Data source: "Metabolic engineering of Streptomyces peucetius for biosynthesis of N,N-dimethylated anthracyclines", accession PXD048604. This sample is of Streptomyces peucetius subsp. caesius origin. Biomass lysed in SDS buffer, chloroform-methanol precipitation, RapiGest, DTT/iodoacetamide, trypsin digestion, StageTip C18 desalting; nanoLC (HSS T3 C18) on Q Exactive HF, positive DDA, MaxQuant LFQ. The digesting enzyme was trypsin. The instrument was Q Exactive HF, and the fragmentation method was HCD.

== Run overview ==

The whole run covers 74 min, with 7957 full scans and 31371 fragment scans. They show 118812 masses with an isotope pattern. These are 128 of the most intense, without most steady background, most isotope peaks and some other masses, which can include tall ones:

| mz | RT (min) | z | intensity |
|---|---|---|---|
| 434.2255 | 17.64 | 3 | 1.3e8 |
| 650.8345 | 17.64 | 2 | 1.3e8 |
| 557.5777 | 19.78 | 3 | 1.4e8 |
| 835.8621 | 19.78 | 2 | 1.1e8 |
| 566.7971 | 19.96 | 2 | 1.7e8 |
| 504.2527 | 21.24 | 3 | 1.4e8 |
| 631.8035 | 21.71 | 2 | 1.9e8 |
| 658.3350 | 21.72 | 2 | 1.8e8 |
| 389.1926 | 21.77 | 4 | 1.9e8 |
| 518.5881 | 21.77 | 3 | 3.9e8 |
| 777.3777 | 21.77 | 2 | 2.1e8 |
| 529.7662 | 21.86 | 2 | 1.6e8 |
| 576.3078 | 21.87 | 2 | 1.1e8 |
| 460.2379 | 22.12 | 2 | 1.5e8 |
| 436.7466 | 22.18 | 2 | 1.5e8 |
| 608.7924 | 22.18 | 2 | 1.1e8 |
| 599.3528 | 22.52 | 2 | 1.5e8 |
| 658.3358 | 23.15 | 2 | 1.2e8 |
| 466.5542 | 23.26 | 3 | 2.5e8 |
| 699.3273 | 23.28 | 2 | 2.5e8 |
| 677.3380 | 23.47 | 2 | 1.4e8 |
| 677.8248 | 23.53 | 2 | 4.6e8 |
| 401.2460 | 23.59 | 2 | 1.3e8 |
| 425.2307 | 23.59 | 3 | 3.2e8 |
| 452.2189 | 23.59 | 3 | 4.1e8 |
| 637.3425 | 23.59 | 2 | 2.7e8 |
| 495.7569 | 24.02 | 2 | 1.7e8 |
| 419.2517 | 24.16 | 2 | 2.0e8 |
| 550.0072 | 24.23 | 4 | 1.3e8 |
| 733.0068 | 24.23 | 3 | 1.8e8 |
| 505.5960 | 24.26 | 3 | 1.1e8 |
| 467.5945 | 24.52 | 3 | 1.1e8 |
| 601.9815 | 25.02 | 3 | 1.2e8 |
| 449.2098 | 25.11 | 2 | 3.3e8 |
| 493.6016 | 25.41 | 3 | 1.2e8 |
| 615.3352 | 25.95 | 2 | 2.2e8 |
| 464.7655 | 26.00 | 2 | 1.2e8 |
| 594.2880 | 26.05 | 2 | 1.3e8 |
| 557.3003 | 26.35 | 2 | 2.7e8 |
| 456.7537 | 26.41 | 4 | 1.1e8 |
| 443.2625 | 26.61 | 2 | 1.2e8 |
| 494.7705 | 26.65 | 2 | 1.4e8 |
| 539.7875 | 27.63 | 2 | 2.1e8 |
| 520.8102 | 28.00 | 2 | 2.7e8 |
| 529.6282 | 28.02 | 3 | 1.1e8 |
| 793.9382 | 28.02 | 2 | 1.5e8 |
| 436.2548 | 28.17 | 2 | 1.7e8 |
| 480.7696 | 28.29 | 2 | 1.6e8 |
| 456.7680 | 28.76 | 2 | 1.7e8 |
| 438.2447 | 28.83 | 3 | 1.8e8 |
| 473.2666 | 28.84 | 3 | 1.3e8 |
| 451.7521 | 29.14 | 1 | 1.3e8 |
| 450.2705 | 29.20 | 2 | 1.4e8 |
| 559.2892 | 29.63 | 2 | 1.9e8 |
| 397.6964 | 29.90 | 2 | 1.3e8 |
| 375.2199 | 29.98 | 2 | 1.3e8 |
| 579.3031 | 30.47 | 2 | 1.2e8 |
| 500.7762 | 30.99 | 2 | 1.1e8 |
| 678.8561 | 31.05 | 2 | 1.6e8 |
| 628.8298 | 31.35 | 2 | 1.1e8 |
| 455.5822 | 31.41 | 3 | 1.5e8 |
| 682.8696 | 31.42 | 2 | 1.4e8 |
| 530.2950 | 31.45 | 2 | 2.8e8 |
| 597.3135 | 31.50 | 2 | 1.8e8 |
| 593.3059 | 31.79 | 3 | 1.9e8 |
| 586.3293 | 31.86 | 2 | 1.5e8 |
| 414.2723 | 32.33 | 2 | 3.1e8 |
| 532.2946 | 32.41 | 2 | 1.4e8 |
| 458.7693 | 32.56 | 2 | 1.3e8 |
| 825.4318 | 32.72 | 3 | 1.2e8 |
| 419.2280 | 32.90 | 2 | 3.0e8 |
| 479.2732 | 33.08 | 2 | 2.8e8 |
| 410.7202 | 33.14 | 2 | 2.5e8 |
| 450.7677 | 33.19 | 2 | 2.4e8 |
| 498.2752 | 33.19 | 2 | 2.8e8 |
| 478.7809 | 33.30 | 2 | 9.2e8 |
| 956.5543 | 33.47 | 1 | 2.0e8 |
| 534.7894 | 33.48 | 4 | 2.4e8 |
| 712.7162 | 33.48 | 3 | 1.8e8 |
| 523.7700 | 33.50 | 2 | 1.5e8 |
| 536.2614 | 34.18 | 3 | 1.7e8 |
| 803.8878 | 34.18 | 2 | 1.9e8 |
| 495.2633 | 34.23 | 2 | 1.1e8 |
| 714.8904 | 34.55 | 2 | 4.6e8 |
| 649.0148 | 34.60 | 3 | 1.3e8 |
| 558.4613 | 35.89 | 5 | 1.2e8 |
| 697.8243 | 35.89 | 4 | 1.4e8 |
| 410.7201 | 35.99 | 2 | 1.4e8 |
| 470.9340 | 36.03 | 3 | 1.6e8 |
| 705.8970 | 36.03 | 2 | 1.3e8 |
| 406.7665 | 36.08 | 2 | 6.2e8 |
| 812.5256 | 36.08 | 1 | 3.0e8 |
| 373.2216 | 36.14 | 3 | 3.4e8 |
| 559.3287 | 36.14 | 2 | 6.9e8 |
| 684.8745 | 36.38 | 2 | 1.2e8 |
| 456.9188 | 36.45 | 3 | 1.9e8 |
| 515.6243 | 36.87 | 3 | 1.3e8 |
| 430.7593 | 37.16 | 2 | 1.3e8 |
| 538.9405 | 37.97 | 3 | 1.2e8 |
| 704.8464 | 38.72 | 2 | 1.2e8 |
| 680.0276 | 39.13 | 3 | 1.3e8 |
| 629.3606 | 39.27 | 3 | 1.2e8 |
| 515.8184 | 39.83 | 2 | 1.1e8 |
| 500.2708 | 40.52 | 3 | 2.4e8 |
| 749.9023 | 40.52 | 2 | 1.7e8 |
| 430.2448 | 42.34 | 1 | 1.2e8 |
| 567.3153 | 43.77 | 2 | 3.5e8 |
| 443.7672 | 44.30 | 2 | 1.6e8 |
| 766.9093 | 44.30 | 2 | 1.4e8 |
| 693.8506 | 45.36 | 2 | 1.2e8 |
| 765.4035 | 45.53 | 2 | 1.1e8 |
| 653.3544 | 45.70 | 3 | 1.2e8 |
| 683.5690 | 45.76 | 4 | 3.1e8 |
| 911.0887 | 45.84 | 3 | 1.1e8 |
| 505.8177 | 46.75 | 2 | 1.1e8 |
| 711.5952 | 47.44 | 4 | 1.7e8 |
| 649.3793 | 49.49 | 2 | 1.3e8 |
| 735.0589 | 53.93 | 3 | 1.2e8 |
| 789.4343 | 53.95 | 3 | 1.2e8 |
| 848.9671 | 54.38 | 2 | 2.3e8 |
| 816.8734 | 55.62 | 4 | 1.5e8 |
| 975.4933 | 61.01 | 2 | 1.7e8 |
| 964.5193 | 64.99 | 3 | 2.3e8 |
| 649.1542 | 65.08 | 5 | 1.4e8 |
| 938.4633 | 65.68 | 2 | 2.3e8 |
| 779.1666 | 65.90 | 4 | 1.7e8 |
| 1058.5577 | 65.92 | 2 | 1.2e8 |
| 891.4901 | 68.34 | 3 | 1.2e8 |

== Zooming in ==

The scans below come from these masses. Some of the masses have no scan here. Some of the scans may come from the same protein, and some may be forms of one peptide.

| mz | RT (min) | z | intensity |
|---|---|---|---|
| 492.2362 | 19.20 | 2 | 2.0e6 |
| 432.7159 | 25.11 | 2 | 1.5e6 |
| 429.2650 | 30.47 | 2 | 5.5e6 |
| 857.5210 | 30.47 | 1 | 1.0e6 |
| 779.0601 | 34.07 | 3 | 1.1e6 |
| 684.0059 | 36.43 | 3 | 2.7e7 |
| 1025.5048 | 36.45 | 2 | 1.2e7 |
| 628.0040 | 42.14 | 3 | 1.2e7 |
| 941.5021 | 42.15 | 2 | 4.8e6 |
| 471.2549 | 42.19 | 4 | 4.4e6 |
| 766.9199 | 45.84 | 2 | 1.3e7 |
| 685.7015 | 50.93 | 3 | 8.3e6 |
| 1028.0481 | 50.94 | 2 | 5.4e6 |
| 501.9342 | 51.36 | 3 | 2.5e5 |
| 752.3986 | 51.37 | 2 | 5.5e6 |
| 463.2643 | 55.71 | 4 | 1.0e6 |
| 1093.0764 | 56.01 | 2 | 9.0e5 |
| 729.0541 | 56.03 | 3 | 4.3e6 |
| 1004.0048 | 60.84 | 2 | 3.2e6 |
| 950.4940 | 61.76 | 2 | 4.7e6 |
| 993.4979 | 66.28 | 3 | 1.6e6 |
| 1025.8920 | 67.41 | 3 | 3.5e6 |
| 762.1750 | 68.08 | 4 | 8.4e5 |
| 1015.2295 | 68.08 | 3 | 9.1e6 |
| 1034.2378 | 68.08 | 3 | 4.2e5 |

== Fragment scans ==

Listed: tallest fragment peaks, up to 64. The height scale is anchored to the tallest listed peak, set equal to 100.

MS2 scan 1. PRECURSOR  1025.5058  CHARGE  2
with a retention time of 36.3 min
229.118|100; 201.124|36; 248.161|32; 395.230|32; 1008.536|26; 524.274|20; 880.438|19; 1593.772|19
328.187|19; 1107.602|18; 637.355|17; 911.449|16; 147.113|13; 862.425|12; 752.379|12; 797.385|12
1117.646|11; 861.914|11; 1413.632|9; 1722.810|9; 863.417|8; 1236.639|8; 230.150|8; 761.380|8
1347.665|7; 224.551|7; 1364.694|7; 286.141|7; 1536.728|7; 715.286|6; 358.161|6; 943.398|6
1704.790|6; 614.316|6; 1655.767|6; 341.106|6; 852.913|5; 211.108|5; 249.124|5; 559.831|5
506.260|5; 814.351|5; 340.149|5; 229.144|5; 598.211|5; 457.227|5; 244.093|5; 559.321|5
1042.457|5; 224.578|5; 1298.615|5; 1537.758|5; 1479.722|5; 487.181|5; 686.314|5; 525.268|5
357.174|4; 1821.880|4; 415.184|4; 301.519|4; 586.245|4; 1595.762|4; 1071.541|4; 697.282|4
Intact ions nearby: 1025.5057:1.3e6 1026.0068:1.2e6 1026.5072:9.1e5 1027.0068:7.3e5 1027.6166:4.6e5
Fragment ions:
147.113 y1
248.161 y2
395.230 y3
524.274 y4
637.355 y5
752.379 y6
880.438 y7
1008.536 y8
1107.602 y9
1236.639 y10
1364.694 y11
1479.722 y12
1536.728 y13
1593.772 y14
797.385 y14++
1722.810 y15
861.914 y15++
1821.880 y16
911.449 y16++
229.118 b2
328.187 b3
457.227 b4
814.351 b8
943.398 b9
1042.457 b10
1298.615 b12
1413.632 b13
1655.767 b15
230.150 y2-H2O
506.260 y4-H2O
862.425 y7-H2O
863.417 y7-NH3
1347.665 y11-NH3
1704.790 y15-H2O
852.913 y15-H2O++
211.108 b2-H2O
201.124 a2
244.093 DQ internal
249.124 FT internal
286.141 VEG internal
340.149 EVE-H2O internal
357.174 QEV internal
358.161 EVE internal
415.184 EVEG internal
Assignment: VEVEGGDQEVKQDIEFTK
Posterior probability: 99%

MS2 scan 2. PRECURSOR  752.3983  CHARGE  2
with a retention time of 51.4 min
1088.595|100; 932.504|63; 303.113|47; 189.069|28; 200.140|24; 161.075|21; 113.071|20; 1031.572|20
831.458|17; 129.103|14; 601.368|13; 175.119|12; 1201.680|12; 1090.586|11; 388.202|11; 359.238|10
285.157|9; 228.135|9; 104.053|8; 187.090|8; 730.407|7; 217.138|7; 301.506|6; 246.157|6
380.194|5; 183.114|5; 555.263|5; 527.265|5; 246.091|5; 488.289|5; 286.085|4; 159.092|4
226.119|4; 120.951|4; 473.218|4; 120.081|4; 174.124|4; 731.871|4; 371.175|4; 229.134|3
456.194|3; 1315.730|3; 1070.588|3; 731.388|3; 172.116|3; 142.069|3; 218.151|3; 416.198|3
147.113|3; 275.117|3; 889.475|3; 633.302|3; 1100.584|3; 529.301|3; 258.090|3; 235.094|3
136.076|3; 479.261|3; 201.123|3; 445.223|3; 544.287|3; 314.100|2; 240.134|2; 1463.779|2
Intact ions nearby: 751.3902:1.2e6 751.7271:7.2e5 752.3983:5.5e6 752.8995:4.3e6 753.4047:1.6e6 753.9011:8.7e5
Fragment ions:
175.119 y1
246.157 y2
359.238 y3
488.289 y4
601.368 y5
730.407 y6
831.458 y7
932.504 y8
1031.572 y9
1088.595 y10
1201.680 y11
1315.730 y12
189.069 b2
303.113 b3
416.198 b4
473.218 b5
1070.588 y10-H2O
286.085 b3-NH3
456.194 b5-NH3
555.263 b6-NH3
161.075 a2
275.117 a3
388.202 a4
445.223 a5
183.114 VT-H2O internal
200.140 NI-CO internal
201.123 VT internal
228.135 NI internal
246.091 MN internal
285.157 NIG internal
104.053 M immonium
Assignment: GMNIGVTTELEIAR
Posterior probability: 99%

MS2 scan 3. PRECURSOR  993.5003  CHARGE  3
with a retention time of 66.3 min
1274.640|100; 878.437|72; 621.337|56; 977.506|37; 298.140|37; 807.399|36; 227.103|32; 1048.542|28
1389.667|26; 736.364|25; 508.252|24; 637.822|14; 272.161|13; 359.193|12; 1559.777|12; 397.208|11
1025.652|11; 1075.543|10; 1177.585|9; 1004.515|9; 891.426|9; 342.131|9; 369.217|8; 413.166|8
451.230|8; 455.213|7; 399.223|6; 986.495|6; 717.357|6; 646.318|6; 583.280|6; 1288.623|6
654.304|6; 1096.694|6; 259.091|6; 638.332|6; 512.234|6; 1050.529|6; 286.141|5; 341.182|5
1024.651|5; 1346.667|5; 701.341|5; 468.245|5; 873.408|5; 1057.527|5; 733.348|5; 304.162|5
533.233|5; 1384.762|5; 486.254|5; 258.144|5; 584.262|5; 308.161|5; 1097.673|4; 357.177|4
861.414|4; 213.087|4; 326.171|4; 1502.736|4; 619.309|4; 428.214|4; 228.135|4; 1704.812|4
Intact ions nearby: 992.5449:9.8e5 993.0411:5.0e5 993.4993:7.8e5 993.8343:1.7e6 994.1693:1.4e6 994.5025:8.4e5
Fragment ions:
304.162 y2
451.230 y3
508.252 y4
621.337 y5
736.364 y6
807.399 y7
878.437 y8
977.506 y9
1048.542 y10
1177.585 y11
1274.640 y12
637.822 y12++
1389.667 y13
1559.777 y15
272.161 b3
359.193 b4
619.309 b6
891.426 b10
1004.515 b11
1075.543 b12
861.414 y8-NH3
341.182 b4-H2O
873.408 b10-H2O
986.495 b11-H2O
1057.527 b12-H2O
1288.623 b15-H2O
213.087 DP internal
227.103 PE internal
258.144 AVS internal
286.141 GLD internal
298.140 PEA internal
326.171 LDP internal
342.131 DPE internal
357.177 VAAD internal
397.208 PEAV internal
399.223 LGLD internal
413.166 DPEA internal
455.213 LDPE internal
468.245 PEAVA internal
533.233 PYGSGA internal
Assignment: TAVSPYGSGALAGSSLGLDPEAVAADLGFER
Posterior probability: 99%

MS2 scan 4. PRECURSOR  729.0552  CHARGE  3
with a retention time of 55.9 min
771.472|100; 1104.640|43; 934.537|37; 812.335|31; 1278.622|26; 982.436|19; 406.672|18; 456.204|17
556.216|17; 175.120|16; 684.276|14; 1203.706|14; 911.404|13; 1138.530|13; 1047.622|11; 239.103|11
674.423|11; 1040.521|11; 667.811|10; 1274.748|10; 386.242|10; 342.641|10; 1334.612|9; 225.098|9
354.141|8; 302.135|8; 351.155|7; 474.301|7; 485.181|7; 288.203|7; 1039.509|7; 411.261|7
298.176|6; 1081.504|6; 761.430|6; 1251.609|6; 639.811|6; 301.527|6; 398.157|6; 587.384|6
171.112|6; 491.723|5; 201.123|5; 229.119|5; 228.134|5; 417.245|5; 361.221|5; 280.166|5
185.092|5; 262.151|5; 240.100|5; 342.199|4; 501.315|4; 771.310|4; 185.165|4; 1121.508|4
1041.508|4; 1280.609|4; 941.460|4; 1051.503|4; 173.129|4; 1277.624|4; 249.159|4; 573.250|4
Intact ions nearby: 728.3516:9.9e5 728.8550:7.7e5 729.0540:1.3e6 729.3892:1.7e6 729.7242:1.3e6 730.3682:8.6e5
Fragment ions:
175.120 y1
262.151 y2
361.221 y3
474.301 y4
587.384 y5
674.423 y6
771.472 y7
386.242 y7++
934.537 y8
1047.622 y9
1104.640 y10
1203.706 y11
1274.748 y12
225.098 b2
354.141 b3
485.181 b4
556.216 b5
684.276 b6
342.641 b6++
812.335 b7
406.672 b7++
911.404 b8
456.204 b8++
982.436 b9
491.723 b9++
1081.504 b10
1138.530 b11
1251.609 b12
398.157 b7-NH3++
1121.508 b11-NH3
171.112 VA internal
173.129 SL-CO internal
185.092 PS internal
201.123 SL internal
228.134 QV internal
280.166 PSL-H2O internal
298.176 PSL internal
411.261 PSLL internal
Assignment: SHEMAQQVAVGLYPSLLVSR
Posterior probability: 99%

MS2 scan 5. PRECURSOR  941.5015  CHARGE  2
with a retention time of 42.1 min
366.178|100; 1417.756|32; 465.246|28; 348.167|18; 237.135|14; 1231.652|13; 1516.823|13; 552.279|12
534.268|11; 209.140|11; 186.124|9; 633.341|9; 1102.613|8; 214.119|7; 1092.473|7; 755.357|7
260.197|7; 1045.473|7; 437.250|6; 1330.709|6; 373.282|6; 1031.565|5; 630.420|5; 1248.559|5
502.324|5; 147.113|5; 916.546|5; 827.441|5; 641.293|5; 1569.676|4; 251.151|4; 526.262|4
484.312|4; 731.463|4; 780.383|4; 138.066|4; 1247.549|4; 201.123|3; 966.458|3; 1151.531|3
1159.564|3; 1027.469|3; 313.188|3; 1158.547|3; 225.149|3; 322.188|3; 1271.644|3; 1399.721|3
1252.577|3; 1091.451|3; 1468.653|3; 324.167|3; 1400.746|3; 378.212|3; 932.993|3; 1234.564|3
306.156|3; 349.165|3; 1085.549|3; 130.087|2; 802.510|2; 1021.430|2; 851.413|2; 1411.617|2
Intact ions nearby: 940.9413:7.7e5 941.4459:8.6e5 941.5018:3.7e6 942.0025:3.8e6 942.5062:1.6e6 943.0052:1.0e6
Fragment ions:
147.113 y1
260.197 y2
373.282 y3
502.324 y4
630.420 y5
731.463 y6
802.510 y7
916.546 y8
1031.565 y9
1102.613 y10
1231.652 y11
1330.709 y12
1417.756 y13
1516.823 y14
827.441 y15++
366.178 b3
465.246 b4
552.279 b5
780.383 b7
966.458 b9
1151.531 b11
1252.577 b12
755.357 b14++
130.087 y1-NH3
484.312 y4-H2O
1400.746 y13-NH3
348.167 b3-H2O
534.268 b5-H2O
633.341 b6-H2O
1234.564 b12-H2O
201.123 a2
437.250 a4
932.993 precursor-NH3++
209.140 HV-CO internal
237.135 HV internal
251.151 LH internal
306.156 HVS-H2O internal
324.167 HVS internal
Assignment: DLHVSVEADNATKEILK
Posterior probability: 99%
Another precursor seems to contribute: NVVTGYGVATYDDYTSR (2+), giving b2 214.119, b3 313.188, y4 526.262, y5 641.293, y11 1247.549

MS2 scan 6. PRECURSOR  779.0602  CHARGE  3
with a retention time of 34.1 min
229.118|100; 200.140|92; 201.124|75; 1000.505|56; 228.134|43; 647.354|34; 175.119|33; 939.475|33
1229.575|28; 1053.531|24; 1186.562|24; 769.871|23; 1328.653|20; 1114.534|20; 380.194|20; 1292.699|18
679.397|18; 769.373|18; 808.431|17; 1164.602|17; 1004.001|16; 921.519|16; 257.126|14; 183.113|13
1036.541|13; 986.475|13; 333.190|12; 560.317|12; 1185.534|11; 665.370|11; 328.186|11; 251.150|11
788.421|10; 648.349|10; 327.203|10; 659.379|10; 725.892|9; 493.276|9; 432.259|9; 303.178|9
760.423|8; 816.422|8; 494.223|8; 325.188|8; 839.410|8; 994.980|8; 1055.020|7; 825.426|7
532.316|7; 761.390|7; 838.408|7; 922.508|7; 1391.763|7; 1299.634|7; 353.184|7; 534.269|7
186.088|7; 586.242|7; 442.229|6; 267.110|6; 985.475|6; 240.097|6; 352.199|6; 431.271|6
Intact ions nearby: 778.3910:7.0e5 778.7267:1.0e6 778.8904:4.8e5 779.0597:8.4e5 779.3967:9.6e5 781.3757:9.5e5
Fragment ions:
175.119 y1
303.178 y2
431.271 y3
532.316 y4
679.397 y5
808.431 y6
921.519 y7
1036.541 y8
1164.602 y9
1292.699 y10
1391.763 y11
939.475 y16++
1004.001 y17++
1053.531 y18++
229.118 b2
328.186 b3
816.422 y13-NH3++
994.980 y17-H2O++
201.124 a2
Assignment: VEVEGGDQEVKQDIEFTKQR with an M+1 precursor
Posterior probability: 99%

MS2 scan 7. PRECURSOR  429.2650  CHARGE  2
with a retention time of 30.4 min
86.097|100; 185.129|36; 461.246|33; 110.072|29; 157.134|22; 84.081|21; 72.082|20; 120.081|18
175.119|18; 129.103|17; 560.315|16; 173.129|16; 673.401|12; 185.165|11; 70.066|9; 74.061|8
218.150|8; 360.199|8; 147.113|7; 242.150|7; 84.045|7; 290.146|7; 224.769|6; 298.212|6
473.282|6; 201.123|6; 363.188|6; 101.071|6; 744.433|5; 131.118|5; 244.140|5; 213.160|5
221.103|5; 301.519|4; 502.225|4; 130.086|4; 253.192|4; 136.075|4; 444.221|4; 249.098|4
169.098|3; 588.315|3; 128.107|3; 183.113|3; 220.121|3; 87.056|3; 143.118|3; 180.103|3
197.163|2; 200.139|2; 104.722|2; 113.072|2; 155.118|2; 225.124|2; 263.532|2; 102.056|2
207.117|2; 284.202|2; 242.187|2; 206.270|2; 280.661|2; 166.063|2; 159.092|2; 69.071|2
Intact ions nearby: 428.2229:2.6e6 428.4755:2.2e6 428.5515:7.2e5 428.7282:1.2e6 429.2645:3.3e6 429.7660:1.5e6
Fragment ions:
175.119 y1
360.199 y4
461.246 y5
560.315 y6
280.661 y6++
673.401 y7
744.433 y8
185.129 b2
298.212 b3
444.221 y5-NH3
157.134 a2
173.129 VT-CO internal
183.113 VT-H2O internal
185.165 LV-CO internal
201.123 VT internal
213.160 LV internal
72.082 V immonium
74.061 T immonium
86.097 L/I immonium
Assignment: IALVTGGAR
Posterior probability: 99%

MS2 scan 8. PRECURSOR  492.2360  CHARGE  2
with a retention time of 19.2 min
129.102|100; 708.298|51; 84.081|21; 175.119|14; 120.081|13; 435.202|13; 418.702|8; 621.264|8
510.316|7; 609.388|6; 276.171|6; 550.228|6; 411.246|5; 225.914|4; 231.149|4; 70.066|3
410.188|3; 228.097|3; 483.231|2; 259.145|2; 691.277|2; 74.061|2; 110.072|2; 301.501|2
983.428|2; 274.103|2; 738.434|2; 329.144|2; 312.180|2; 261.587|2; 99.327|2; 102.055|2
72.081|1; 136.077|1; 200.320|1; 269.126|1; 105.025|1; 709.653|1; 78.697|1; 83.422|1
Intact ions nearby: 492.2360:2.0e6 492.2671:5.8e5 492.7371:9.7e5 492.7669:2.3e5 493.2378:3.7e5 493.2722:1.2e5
Fragment ions:
175.119 y1
435.202 y3
550.228 y4
621.264 y5
708.298 y6
418.702 y7++
276.171 b2
691.277 y6-NH3
410.188 y7-NH3++
259.145 b2-NH3
483.231 precursor-H2O++
274.103 SAD internal
84.081 K-NH3 immonium
102.055 E immonium
120.081 F immonium
Assignment: FKSADMER
Posterior probability: 99%

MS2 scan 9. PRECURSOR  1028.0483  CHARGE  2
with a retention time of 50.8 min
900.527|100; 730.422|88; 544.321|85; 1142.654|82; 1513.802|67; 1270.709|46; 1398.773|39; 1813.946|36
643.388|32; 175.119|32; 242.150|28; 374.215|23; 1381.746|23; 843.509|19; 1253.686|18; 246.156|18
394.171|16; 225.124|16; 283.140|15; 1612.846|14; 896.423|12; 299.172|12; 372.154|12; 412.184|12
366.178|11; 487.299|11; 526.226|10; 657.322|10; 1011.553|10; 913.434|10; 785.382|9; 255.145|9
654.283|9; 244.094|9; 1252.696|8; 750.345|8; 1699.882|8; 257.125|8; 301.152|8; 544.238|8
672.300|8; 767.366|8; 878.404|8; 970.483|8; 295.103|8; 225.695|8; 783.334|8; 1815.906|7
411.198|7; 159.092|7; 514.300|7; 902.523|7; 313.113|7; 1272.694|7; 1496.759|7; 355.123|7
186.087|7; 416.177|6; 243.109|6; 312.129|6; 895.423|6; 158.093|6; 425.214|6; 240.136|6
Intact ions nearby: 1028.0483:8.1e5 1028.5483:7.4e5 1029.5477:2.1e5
Fragment ions:
175.119 y1
246.156 y2
374.215 y3
487.299 y4
544.321 y5
643.388 y6
730.422 y7
843.509 y8
900.527 y9
1142.654 y11
1270.709 y12
1398.773 y13
1513.802 y14
1813.946 y18
242.150 b2
299.172 b3
657.322 b7
785.382 b8
913.434 b9
158.093 y1-NH3
1011.553 y10-H2O
1252.696 y12-H2O
1253.686 y12-NH3
1381.746 y13-NH3
225.124 b2-NH3
425.214 b5-H2O
767.366 b8-H2O
895.423 b9-H2O
186.087 QG internal
243.109 QGG internal
244.094 DQ internal
257.125 QQ internal
301.152 GGSV internal
372.154 DQQ internal
Assignment: IQGGSVDQQIEGLSVGLQAR
Posterior probability: 99%

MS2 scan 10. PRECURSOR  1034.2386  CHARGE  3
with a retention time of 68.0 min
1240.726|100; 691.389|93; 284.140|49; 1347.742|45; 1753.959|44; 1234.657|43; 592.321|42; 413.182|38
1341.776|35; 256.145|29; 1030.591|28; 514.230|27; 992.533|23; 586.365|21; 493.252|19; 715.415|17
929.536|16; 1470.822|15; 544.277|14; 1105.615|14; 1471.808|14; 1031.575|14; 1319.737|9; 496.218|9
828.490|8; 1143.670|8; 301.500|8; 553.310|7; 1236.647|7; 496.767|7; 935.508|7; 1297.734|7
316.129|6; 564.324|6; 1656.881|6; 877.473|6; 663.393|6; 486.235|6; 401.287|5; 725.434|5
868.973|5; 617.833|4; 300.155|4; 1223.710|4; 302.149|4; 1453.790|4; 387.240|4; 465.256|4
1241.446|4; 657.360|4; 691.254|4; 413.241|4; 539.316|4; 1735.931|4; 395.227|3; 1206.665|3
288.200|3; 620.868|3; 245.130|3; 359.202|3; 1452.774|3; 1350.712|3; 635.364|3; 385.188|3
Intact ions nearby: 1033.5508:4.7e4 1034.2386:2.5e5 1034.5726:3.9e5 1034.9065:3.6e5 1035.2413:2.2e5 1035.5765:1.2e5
Fragment ions:
288.200 y2
401.287 y3
586.365 y5
715.415 y6
828.490 y7
929.536 y8
1030.591 y9
1143.670 y10
1240.726 y11
620.868 y11++
1341.776 y12
1470.822 y13
1656.881 y14
1753.959 y15
877.473 y15++
493.252 b5
592.321 b6
691.389 b7
935.508 b9
992.533 b10
496.767 b10++
1105.615 b11
553.310 b11++
1234.657 b12
617.833 b12++
1347.742 b13
1350.712 b25++
1223.710 y11-NH3
1453.790 y13-NH3
1735.931 y15-H2O
868.973 y15-NH3++
465.256 a5
564.324 a6
663.393 a7
1206.665 a12
245.130 PF internal
256.145 PW-CO internal
284.140 PW internal
300.155 GLE internal
302.149 PFG internal
316.129 WE internal
413.182 PWE internal
413.241 GLEI internal
514.230 PWET internal
544.277 PFGLE internal
657.360 PFGLEI internal
Assignment: (+57.02)-AGAVHVVPFGLEIPWETPITTIEGQILR
Posterior probability: 25%
Runners-up: (+57.02)-AGAVHVVPFGLEIPWETPITTIEGQLLR - 25%; AGAVH(+57.02)VVPFGLEIPWETPITTIEGQILR - 20%; something else - 30%

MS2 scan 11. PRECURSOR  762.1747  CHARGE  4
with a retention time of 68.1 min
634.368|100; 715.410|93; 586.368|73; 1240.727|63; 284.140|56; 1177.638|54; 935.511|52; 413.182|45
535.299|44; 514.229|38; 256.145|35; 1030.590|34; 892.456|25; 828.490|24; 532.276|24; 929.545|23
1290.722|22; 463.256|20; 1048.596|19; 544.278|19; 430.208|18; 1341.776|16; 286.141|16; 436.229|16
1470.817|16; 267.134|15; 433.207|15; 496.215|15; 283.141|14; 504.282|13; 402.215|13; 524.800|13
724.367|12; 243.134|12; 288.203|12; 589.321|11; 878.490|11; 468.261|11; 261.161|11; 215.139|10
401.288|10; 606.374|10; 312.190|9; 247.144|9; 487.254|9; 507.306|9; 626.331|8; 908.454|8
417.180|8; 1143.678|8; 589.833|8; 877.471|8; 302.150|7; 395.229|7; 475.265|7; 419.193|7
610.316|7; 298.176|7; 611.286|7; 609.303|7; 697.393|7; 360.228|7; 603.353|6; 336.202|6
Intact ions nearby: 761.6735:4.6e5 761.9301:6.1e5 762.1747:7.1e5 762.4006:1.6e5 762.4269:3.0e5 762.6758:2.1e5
Fragment ions:
288.203 y2
401.288 y3
586.368 y5
715.410 y6
828.490 y7
929.545 y8
1030.590 y9
1143.678 y10
1240.727 y11
1341.776 y12
1470.817 y13
877.471 y15++
436.229 b5
535.299 b6
634.368 b7
878.490 b9
935.511 b10
468.261 b10++
1048.596 b11
524.800 b11++
1177.638 b12
589.321 b12++
1290.722 b13
507.306 a6
606.374 a7
215.139 IT internal
243.134 LE internal
256.145 PW-CO internal
284.140 PW internal
302.150 PFG internal
312.190 TPI internal
336.202 VHV internal
413.182 PWE internal
417.180 WET internal
514.229 PWET internal
544.278 PFGLE internal
611.286 PWETP internal
724.367 PWETPI internal
Assignment: AGAVHVVPFGLEIPWETPITTIEGQILR with an M+2 precursor
Posterior probability: 50%
Runners-up: AGAVHVVPFGLEIPWETPITTIEGQLLR with an M+2 precursor - 50%

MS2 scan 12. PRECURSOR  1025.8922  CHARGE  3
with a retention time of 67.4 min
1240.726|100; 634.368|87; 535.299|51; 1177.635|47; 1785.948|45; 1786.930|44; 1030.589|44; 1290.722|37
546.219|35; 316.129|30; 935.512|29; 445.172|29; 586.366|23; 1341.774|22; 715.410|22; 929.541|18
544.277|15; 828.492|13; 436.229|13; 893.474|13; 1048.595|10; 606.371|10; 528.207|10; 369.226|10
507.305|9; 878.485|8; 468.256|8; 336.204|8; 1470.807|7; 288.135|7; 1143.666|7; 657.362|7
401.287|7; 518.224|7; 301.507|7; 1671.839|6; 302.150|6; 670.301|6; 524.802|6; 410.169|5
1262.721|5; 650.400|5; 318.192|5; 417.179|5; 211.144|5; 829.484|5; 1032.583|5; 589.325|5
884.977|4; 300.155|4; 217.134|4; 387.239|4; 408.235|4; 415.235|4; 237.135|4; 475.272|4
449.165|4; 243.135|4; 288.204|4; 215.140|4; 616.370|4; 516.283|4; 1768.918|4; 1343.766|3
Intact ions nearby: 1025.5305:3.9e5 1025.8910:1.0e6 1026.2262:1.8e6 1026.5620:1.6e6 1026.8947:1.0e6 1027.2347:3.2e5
Fragment ions:
288.204 y2
401.287 y3
586.366 y5
715.410 y6
828.492 y7
929.541 y8
1030.589 y9
1143.666 y10
1240.726 y11
1341.774 y12
1470.807 y13
1785.948 y15
893.474 y15++
436.229 b5
535.299 b6
634.368 b7
878.485 b9
935.512 b10
468.256 b10++
1048.595 b11
524.802 b11++
1177.635 b12
589.325 b12++
1290.722 b13
1768.918 y15-NH3
408.235 a5
507.305 a6
606.371 a7
1262.721 a13
211.144 IP internal
215.140 IT internal
237.135 VH internal
243.135 LE internal
288.135 PW(+31.99)-CO internal
300.155 GLE internal
302.150 PFG internal
316.129 PW(+31.99) internal
336.204 VHV internal
415.235 PFGL internal
445.172 PW(+31.99)E internal
449.165 W(+31.99)ET internal
544.277 PFGLE internal
546.219 PW(+31.99)ET internal
657.362 PFGLEI internal
Assignment: AGAVHVVPFGLEIPW(+31.99)ETPITTIEGQILR
Posterior probability: 45%
Runners-up: AGAVHVVPFGLEIPW(+31.99)ETPITTIEGQLLR - 45%

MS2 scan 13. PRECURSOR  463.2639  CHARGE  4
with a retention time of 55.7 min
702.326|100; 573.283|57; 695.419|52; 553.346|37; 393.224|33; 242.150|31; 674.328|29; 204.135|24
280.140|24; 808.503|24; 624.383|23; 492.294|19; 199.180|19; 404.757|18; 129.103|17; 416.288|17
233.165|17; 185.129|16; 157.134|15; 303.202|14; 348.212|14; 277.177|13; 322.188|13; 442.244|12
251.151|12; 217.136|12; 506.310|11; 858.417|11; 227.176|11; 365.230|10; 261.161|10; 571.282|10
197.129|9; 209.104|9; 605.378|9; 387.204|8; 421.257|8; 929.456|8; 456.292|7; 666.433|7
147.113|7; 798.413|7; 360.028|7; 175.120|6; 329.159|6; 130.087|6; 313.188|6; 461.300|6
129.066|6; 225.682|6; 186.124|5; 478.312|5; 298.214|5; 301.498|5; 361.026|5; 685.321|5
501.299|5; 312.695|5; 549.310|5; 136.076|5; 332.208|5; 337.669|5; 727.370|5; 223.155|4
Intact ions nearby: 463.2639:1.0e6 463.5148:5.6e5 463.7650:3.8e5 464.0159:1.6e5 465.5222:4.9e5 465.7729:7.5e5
Fragment ions:
147.113 y1
204.135 y2
303.202 y3
416.288 y4
553.346 y5
277.177 y5++
624.383 y6
312.695 y6++
695.419 y7
348.212 y7++
808.503 y8
404.757 y8++
461.300 y9++
573.283 b5
702.326 b6
858.417 b8
929.456 b9
129.103 y1-H2O
130.087 y1-NH3
186.124 y2-H2O
217.136 a2
674.328 a6
129.066 GA internal
157.134 AL-CO internal
185.129 AL internal
199.180 LL-CO internal
209.104 AH internal
223.155 HL-CO internal
227.176 LL internal
242.150 GAL internal
251.151 HL internal
280.140 AAH internal
298.214 ALL internal
322.188 AHL internal
329.159 RGD internal
393.224 LAAH internal
421.257 AHLV internal
442.244 LRGD internal
Assignment: MLRGDEVGALLAAHLVGK
Posterior probability: 99%

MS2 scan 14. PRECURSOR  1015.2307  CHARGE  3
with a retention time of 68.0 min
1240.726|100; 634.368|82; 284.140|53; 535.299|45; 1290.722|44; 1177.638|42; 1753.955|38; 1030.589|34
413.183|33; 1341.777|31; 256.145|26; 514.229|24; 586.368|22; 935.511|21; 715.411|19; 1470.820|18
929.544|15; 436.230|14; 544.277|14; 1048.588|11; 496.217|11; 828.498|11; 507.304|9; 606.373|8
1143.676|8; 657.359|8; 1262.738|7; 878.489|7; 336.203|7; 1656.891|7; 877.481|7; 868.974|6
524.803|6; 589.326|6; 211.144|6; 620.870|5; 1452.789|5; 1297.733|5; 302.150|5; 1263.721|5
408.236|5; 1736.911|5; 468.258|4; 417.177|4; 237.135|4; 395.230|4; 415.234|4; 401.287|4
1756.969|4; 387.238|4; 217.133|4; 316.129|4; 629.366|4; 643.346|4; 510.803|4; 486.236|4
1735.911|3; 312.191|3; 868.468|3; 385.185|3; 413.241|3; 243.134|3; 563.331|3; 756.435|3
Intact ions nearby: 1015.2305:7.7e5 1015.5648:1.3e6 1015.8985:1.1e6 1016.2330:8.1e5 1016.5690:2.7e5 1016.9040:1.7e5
Fragment ions:
401.287 y3
586.368 y5
715.411 y6
828.498 y7
929.544 y8
1030.589 y9
1143.676 y10
1240.726 y11
620.870 y11++
1341.777 y12
1470.820 y13
1656.891 y14
1753.955 y15
877.481 y15++
436.230 b5
535.299 b6
634.368 b7
878.489 b9
935.511 b10
468.258 b10++
1048.588 b11
524.803 b11++
1177.638 b12
589.326 b12++
1290.722 b13
563.331 y10-H2O++
1736.911 y15-NH3
868.468 y15-H2O++
408.236 a5
507.304 a6
606.373 a7
211.144 IP internal
237.135 VH internal
243.134 LE internal
256.145 PW-CO internal
284.140 PW internal
302.150 PFG internal
312.191 TPI internal
316.129 WE internal
336.203 VHV internal
413.183 PWE internal
413.241 GLEI internal
415.234 PFGL internal
417.177 WET internal
514.229 PWET internal
544.277 PFGLE internal
657.359 PFGLEI internal
868.974 y15-H2O++ iso1
Assignment: AGAVHVVPFGLEIPWETPITTIEGQLLR
Posterior probability: 70%
Runners-up: AGAVHVVPFGLEIPWETPITTIEGQILR - 25%

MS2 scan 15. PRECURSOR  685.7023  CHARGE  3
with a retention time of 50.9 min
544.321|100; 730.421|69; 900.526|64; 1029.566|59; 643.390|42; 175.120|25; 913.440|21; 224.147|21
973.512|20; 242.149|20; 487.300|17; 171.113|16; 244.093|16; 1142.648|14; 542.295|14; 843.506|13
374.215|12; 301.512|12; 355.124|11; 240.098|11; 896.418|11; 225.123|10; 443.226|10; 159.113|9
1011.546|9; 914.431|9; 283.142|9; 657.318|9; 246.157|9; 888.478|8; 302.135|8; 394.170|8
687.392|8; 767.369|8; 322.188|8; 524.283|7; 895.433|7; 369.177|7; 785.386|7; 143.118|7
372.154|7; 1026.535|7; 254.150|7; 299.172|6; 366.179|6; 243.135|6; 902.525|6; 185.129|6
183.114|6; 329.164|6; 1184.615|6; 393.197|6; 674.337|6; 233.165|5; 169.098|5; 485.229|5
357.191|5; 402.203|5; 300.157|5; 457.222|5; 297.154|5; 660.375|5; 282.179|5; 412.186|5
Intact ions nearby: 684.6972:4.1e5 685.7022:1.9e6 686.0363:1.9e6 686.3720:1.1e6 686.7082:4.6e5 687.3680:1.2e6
The same neutral mass as scan 9, at another charge and at about the same time. Recurring here: that scan's y3, y4, y5, y6, y7, y8, y9 and y11.
Fragment ions:
175.120 y1
246.157 y2
374.215 y3
487.300 y4
544.321 y5
643.390 y6
730.421 y7
843.506 y8
900.526 y9
1029.566 y10
1142.648 y11
242.149 b2
299.172 b3
443.226 b5
542.295 b6
657.318 b7
785.386 b8
913.440 b9
357.191 y3-NH3
225.123 b2-NH3
524.283 b6-H2O
767.369 b8-H2O
895.433 b9-H2O
896.418 b9-NH3
143.118 GL-CO internal
171.113 GL internal
243.135 IE internal
244.093 DQ internal
300.157 IEG internal
302.135 SVD internal
372.154 DQQ internal
Assignment: IQGGSVDQQIEGLSVGLQAR
Posterior probability: 99%

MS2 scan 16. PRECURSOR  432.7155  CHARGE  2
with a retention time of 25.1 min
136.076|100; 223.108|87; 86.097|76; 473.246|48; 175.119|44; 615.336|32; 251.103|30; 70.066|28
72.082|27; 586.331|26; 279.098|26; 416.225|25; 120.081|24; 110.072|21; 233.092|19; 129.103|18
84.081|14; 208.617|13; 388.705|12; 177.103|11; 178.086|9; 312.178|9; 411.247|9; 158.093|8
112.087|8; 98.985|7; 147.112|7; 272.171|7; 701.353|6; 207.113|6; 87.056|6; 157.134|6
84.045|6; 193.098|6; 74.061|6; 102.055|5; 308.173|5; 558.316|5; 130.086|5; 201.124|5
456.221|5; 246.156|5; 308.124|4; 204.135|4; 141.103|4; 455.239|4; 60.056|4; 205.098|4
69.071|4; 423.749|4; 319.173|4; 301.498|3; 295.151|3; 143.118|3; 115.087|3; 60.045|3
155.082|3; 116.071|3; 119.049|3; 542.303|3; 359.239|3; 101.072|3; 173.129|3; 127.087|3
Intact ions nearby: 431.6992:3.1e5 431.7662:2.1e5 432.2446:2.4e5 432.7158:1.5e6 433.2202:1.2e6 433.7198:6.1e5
Fragment ions:
175.119 y1
319.173 y3
416.225 y4
208.617 y4++
473.246 y5
586.331 y6
701.353 y7
279.098 b2
158.093 y1-NH3
455.239 y5-H2O
456.221 y5-NH3
251.103 a2
127.087 GP-CO internal
155.082 GP internal
60.045 S immonium
70.066 P immonium
86.097 L/I immonium
112.087 R-NH3 immonium
136.076 Y immonium
Assignment: YDIGPGSR
Posterior probability: 99%

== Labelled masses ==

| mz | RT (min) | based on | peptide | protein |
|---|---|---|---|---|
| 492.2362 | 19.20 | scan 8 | FKSADMER | Sporulation protein (A0ABY6I316) |
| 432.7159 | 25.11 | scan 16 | YDIGPGSR | Amino acid adenylation domain-containing protein (A0ABY6IGD4) |
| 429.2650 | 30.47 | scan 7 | IALVTGGAR | - |
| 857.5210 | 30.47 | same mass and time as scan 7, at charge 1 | IALVTGGAR | - |
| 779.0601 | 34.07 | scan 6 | VEVEGGDQEVKQDIEFTKQR with an M+1 precursor | Sporulation protein (A0ABY6I316) |
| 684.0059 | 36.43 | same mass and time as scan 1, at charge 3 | VEVEGGDQEVKQDIEFTK | Sporulation protein (A0ABY6I316) |
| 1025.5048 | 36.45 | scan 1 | VEVEGGDQEVKQDIEFTK | Sporulation protein (A0ABY6I316) |
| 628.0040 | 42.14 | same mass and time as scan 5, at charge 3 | DLHVSVEADNATKEILK | - |
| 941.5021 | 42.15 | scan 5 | DLHVSVEADNATKEILK | - |
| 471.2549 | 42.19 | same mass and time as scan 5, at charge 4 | DLHVSVEADNATKEILK | - |
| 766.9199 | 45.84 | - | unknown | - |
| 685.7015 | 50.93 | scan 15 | IQGGSVDQQIEGLSVGLQAR | Sporulation protein (A0ABY6I316) |
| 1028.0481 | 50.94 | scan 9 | IQGGSVDQQIEGLSVGLQAR | Sporulation protein (A0ABY6I316) |
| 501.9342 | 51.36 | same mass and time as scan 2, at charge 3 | GMNIGVTTELEIAR | Sporulation protein (A0ABY6I316) |
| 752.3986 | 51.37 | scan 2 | GMNIGVTTELEIAR | Sporulation protein (A0ABY6I316) |
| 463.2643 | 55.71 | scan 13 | MLRGDEVGALLAAHLVGK | - |
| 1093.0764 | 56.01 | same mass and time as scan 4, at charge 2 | SHEMAQQVAVGLYPSLLVSR | - |
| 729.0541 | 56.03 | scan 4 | SHEMAQQVAVGLYPSLLVSR | - |
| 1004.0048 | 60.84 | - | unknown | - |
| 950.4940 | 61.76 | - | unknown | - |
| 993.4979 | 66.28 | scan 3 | TAVSPYGSGALAGSSLGLDPEAVAADLGFER | - |
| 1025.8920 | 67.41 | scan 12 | AGAVHVVPFGLEIPW(+31.99)ETPITTIEGQILR (I or L uncertain) | Sporulation protein (A0ABY6I316) |
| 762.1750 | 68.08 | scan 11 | AGAVHVVPFGLEIPWETPITTIEGQILR with an M+2 precursor (I or L uncertain) | Sporulation protein (A0ABY6I316) |
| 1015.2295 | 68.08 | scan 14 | AGAVHVVPFGLEIPWETPITTIEGQLLR (I or L uncertain) | Sporulation protein (A0ABY6I316) |
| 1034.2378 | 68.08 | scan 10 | (+57.02)-AGAVHVVPFGLEIPWETPITTIEGQILR (only a guess) | Sporulation protein (A0ABY6I316), if the peptide is right |

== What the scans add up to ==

- Scans 1, 2, 6, 8, 9, 11, 12, 14 and 15: 7 peptides of Sporulation protein (OGH68_07775, A0ABY6I316). These scans cover residues 38-77, 86-127 and 159-166 of its 260 residues. Scan 10 may belong here too.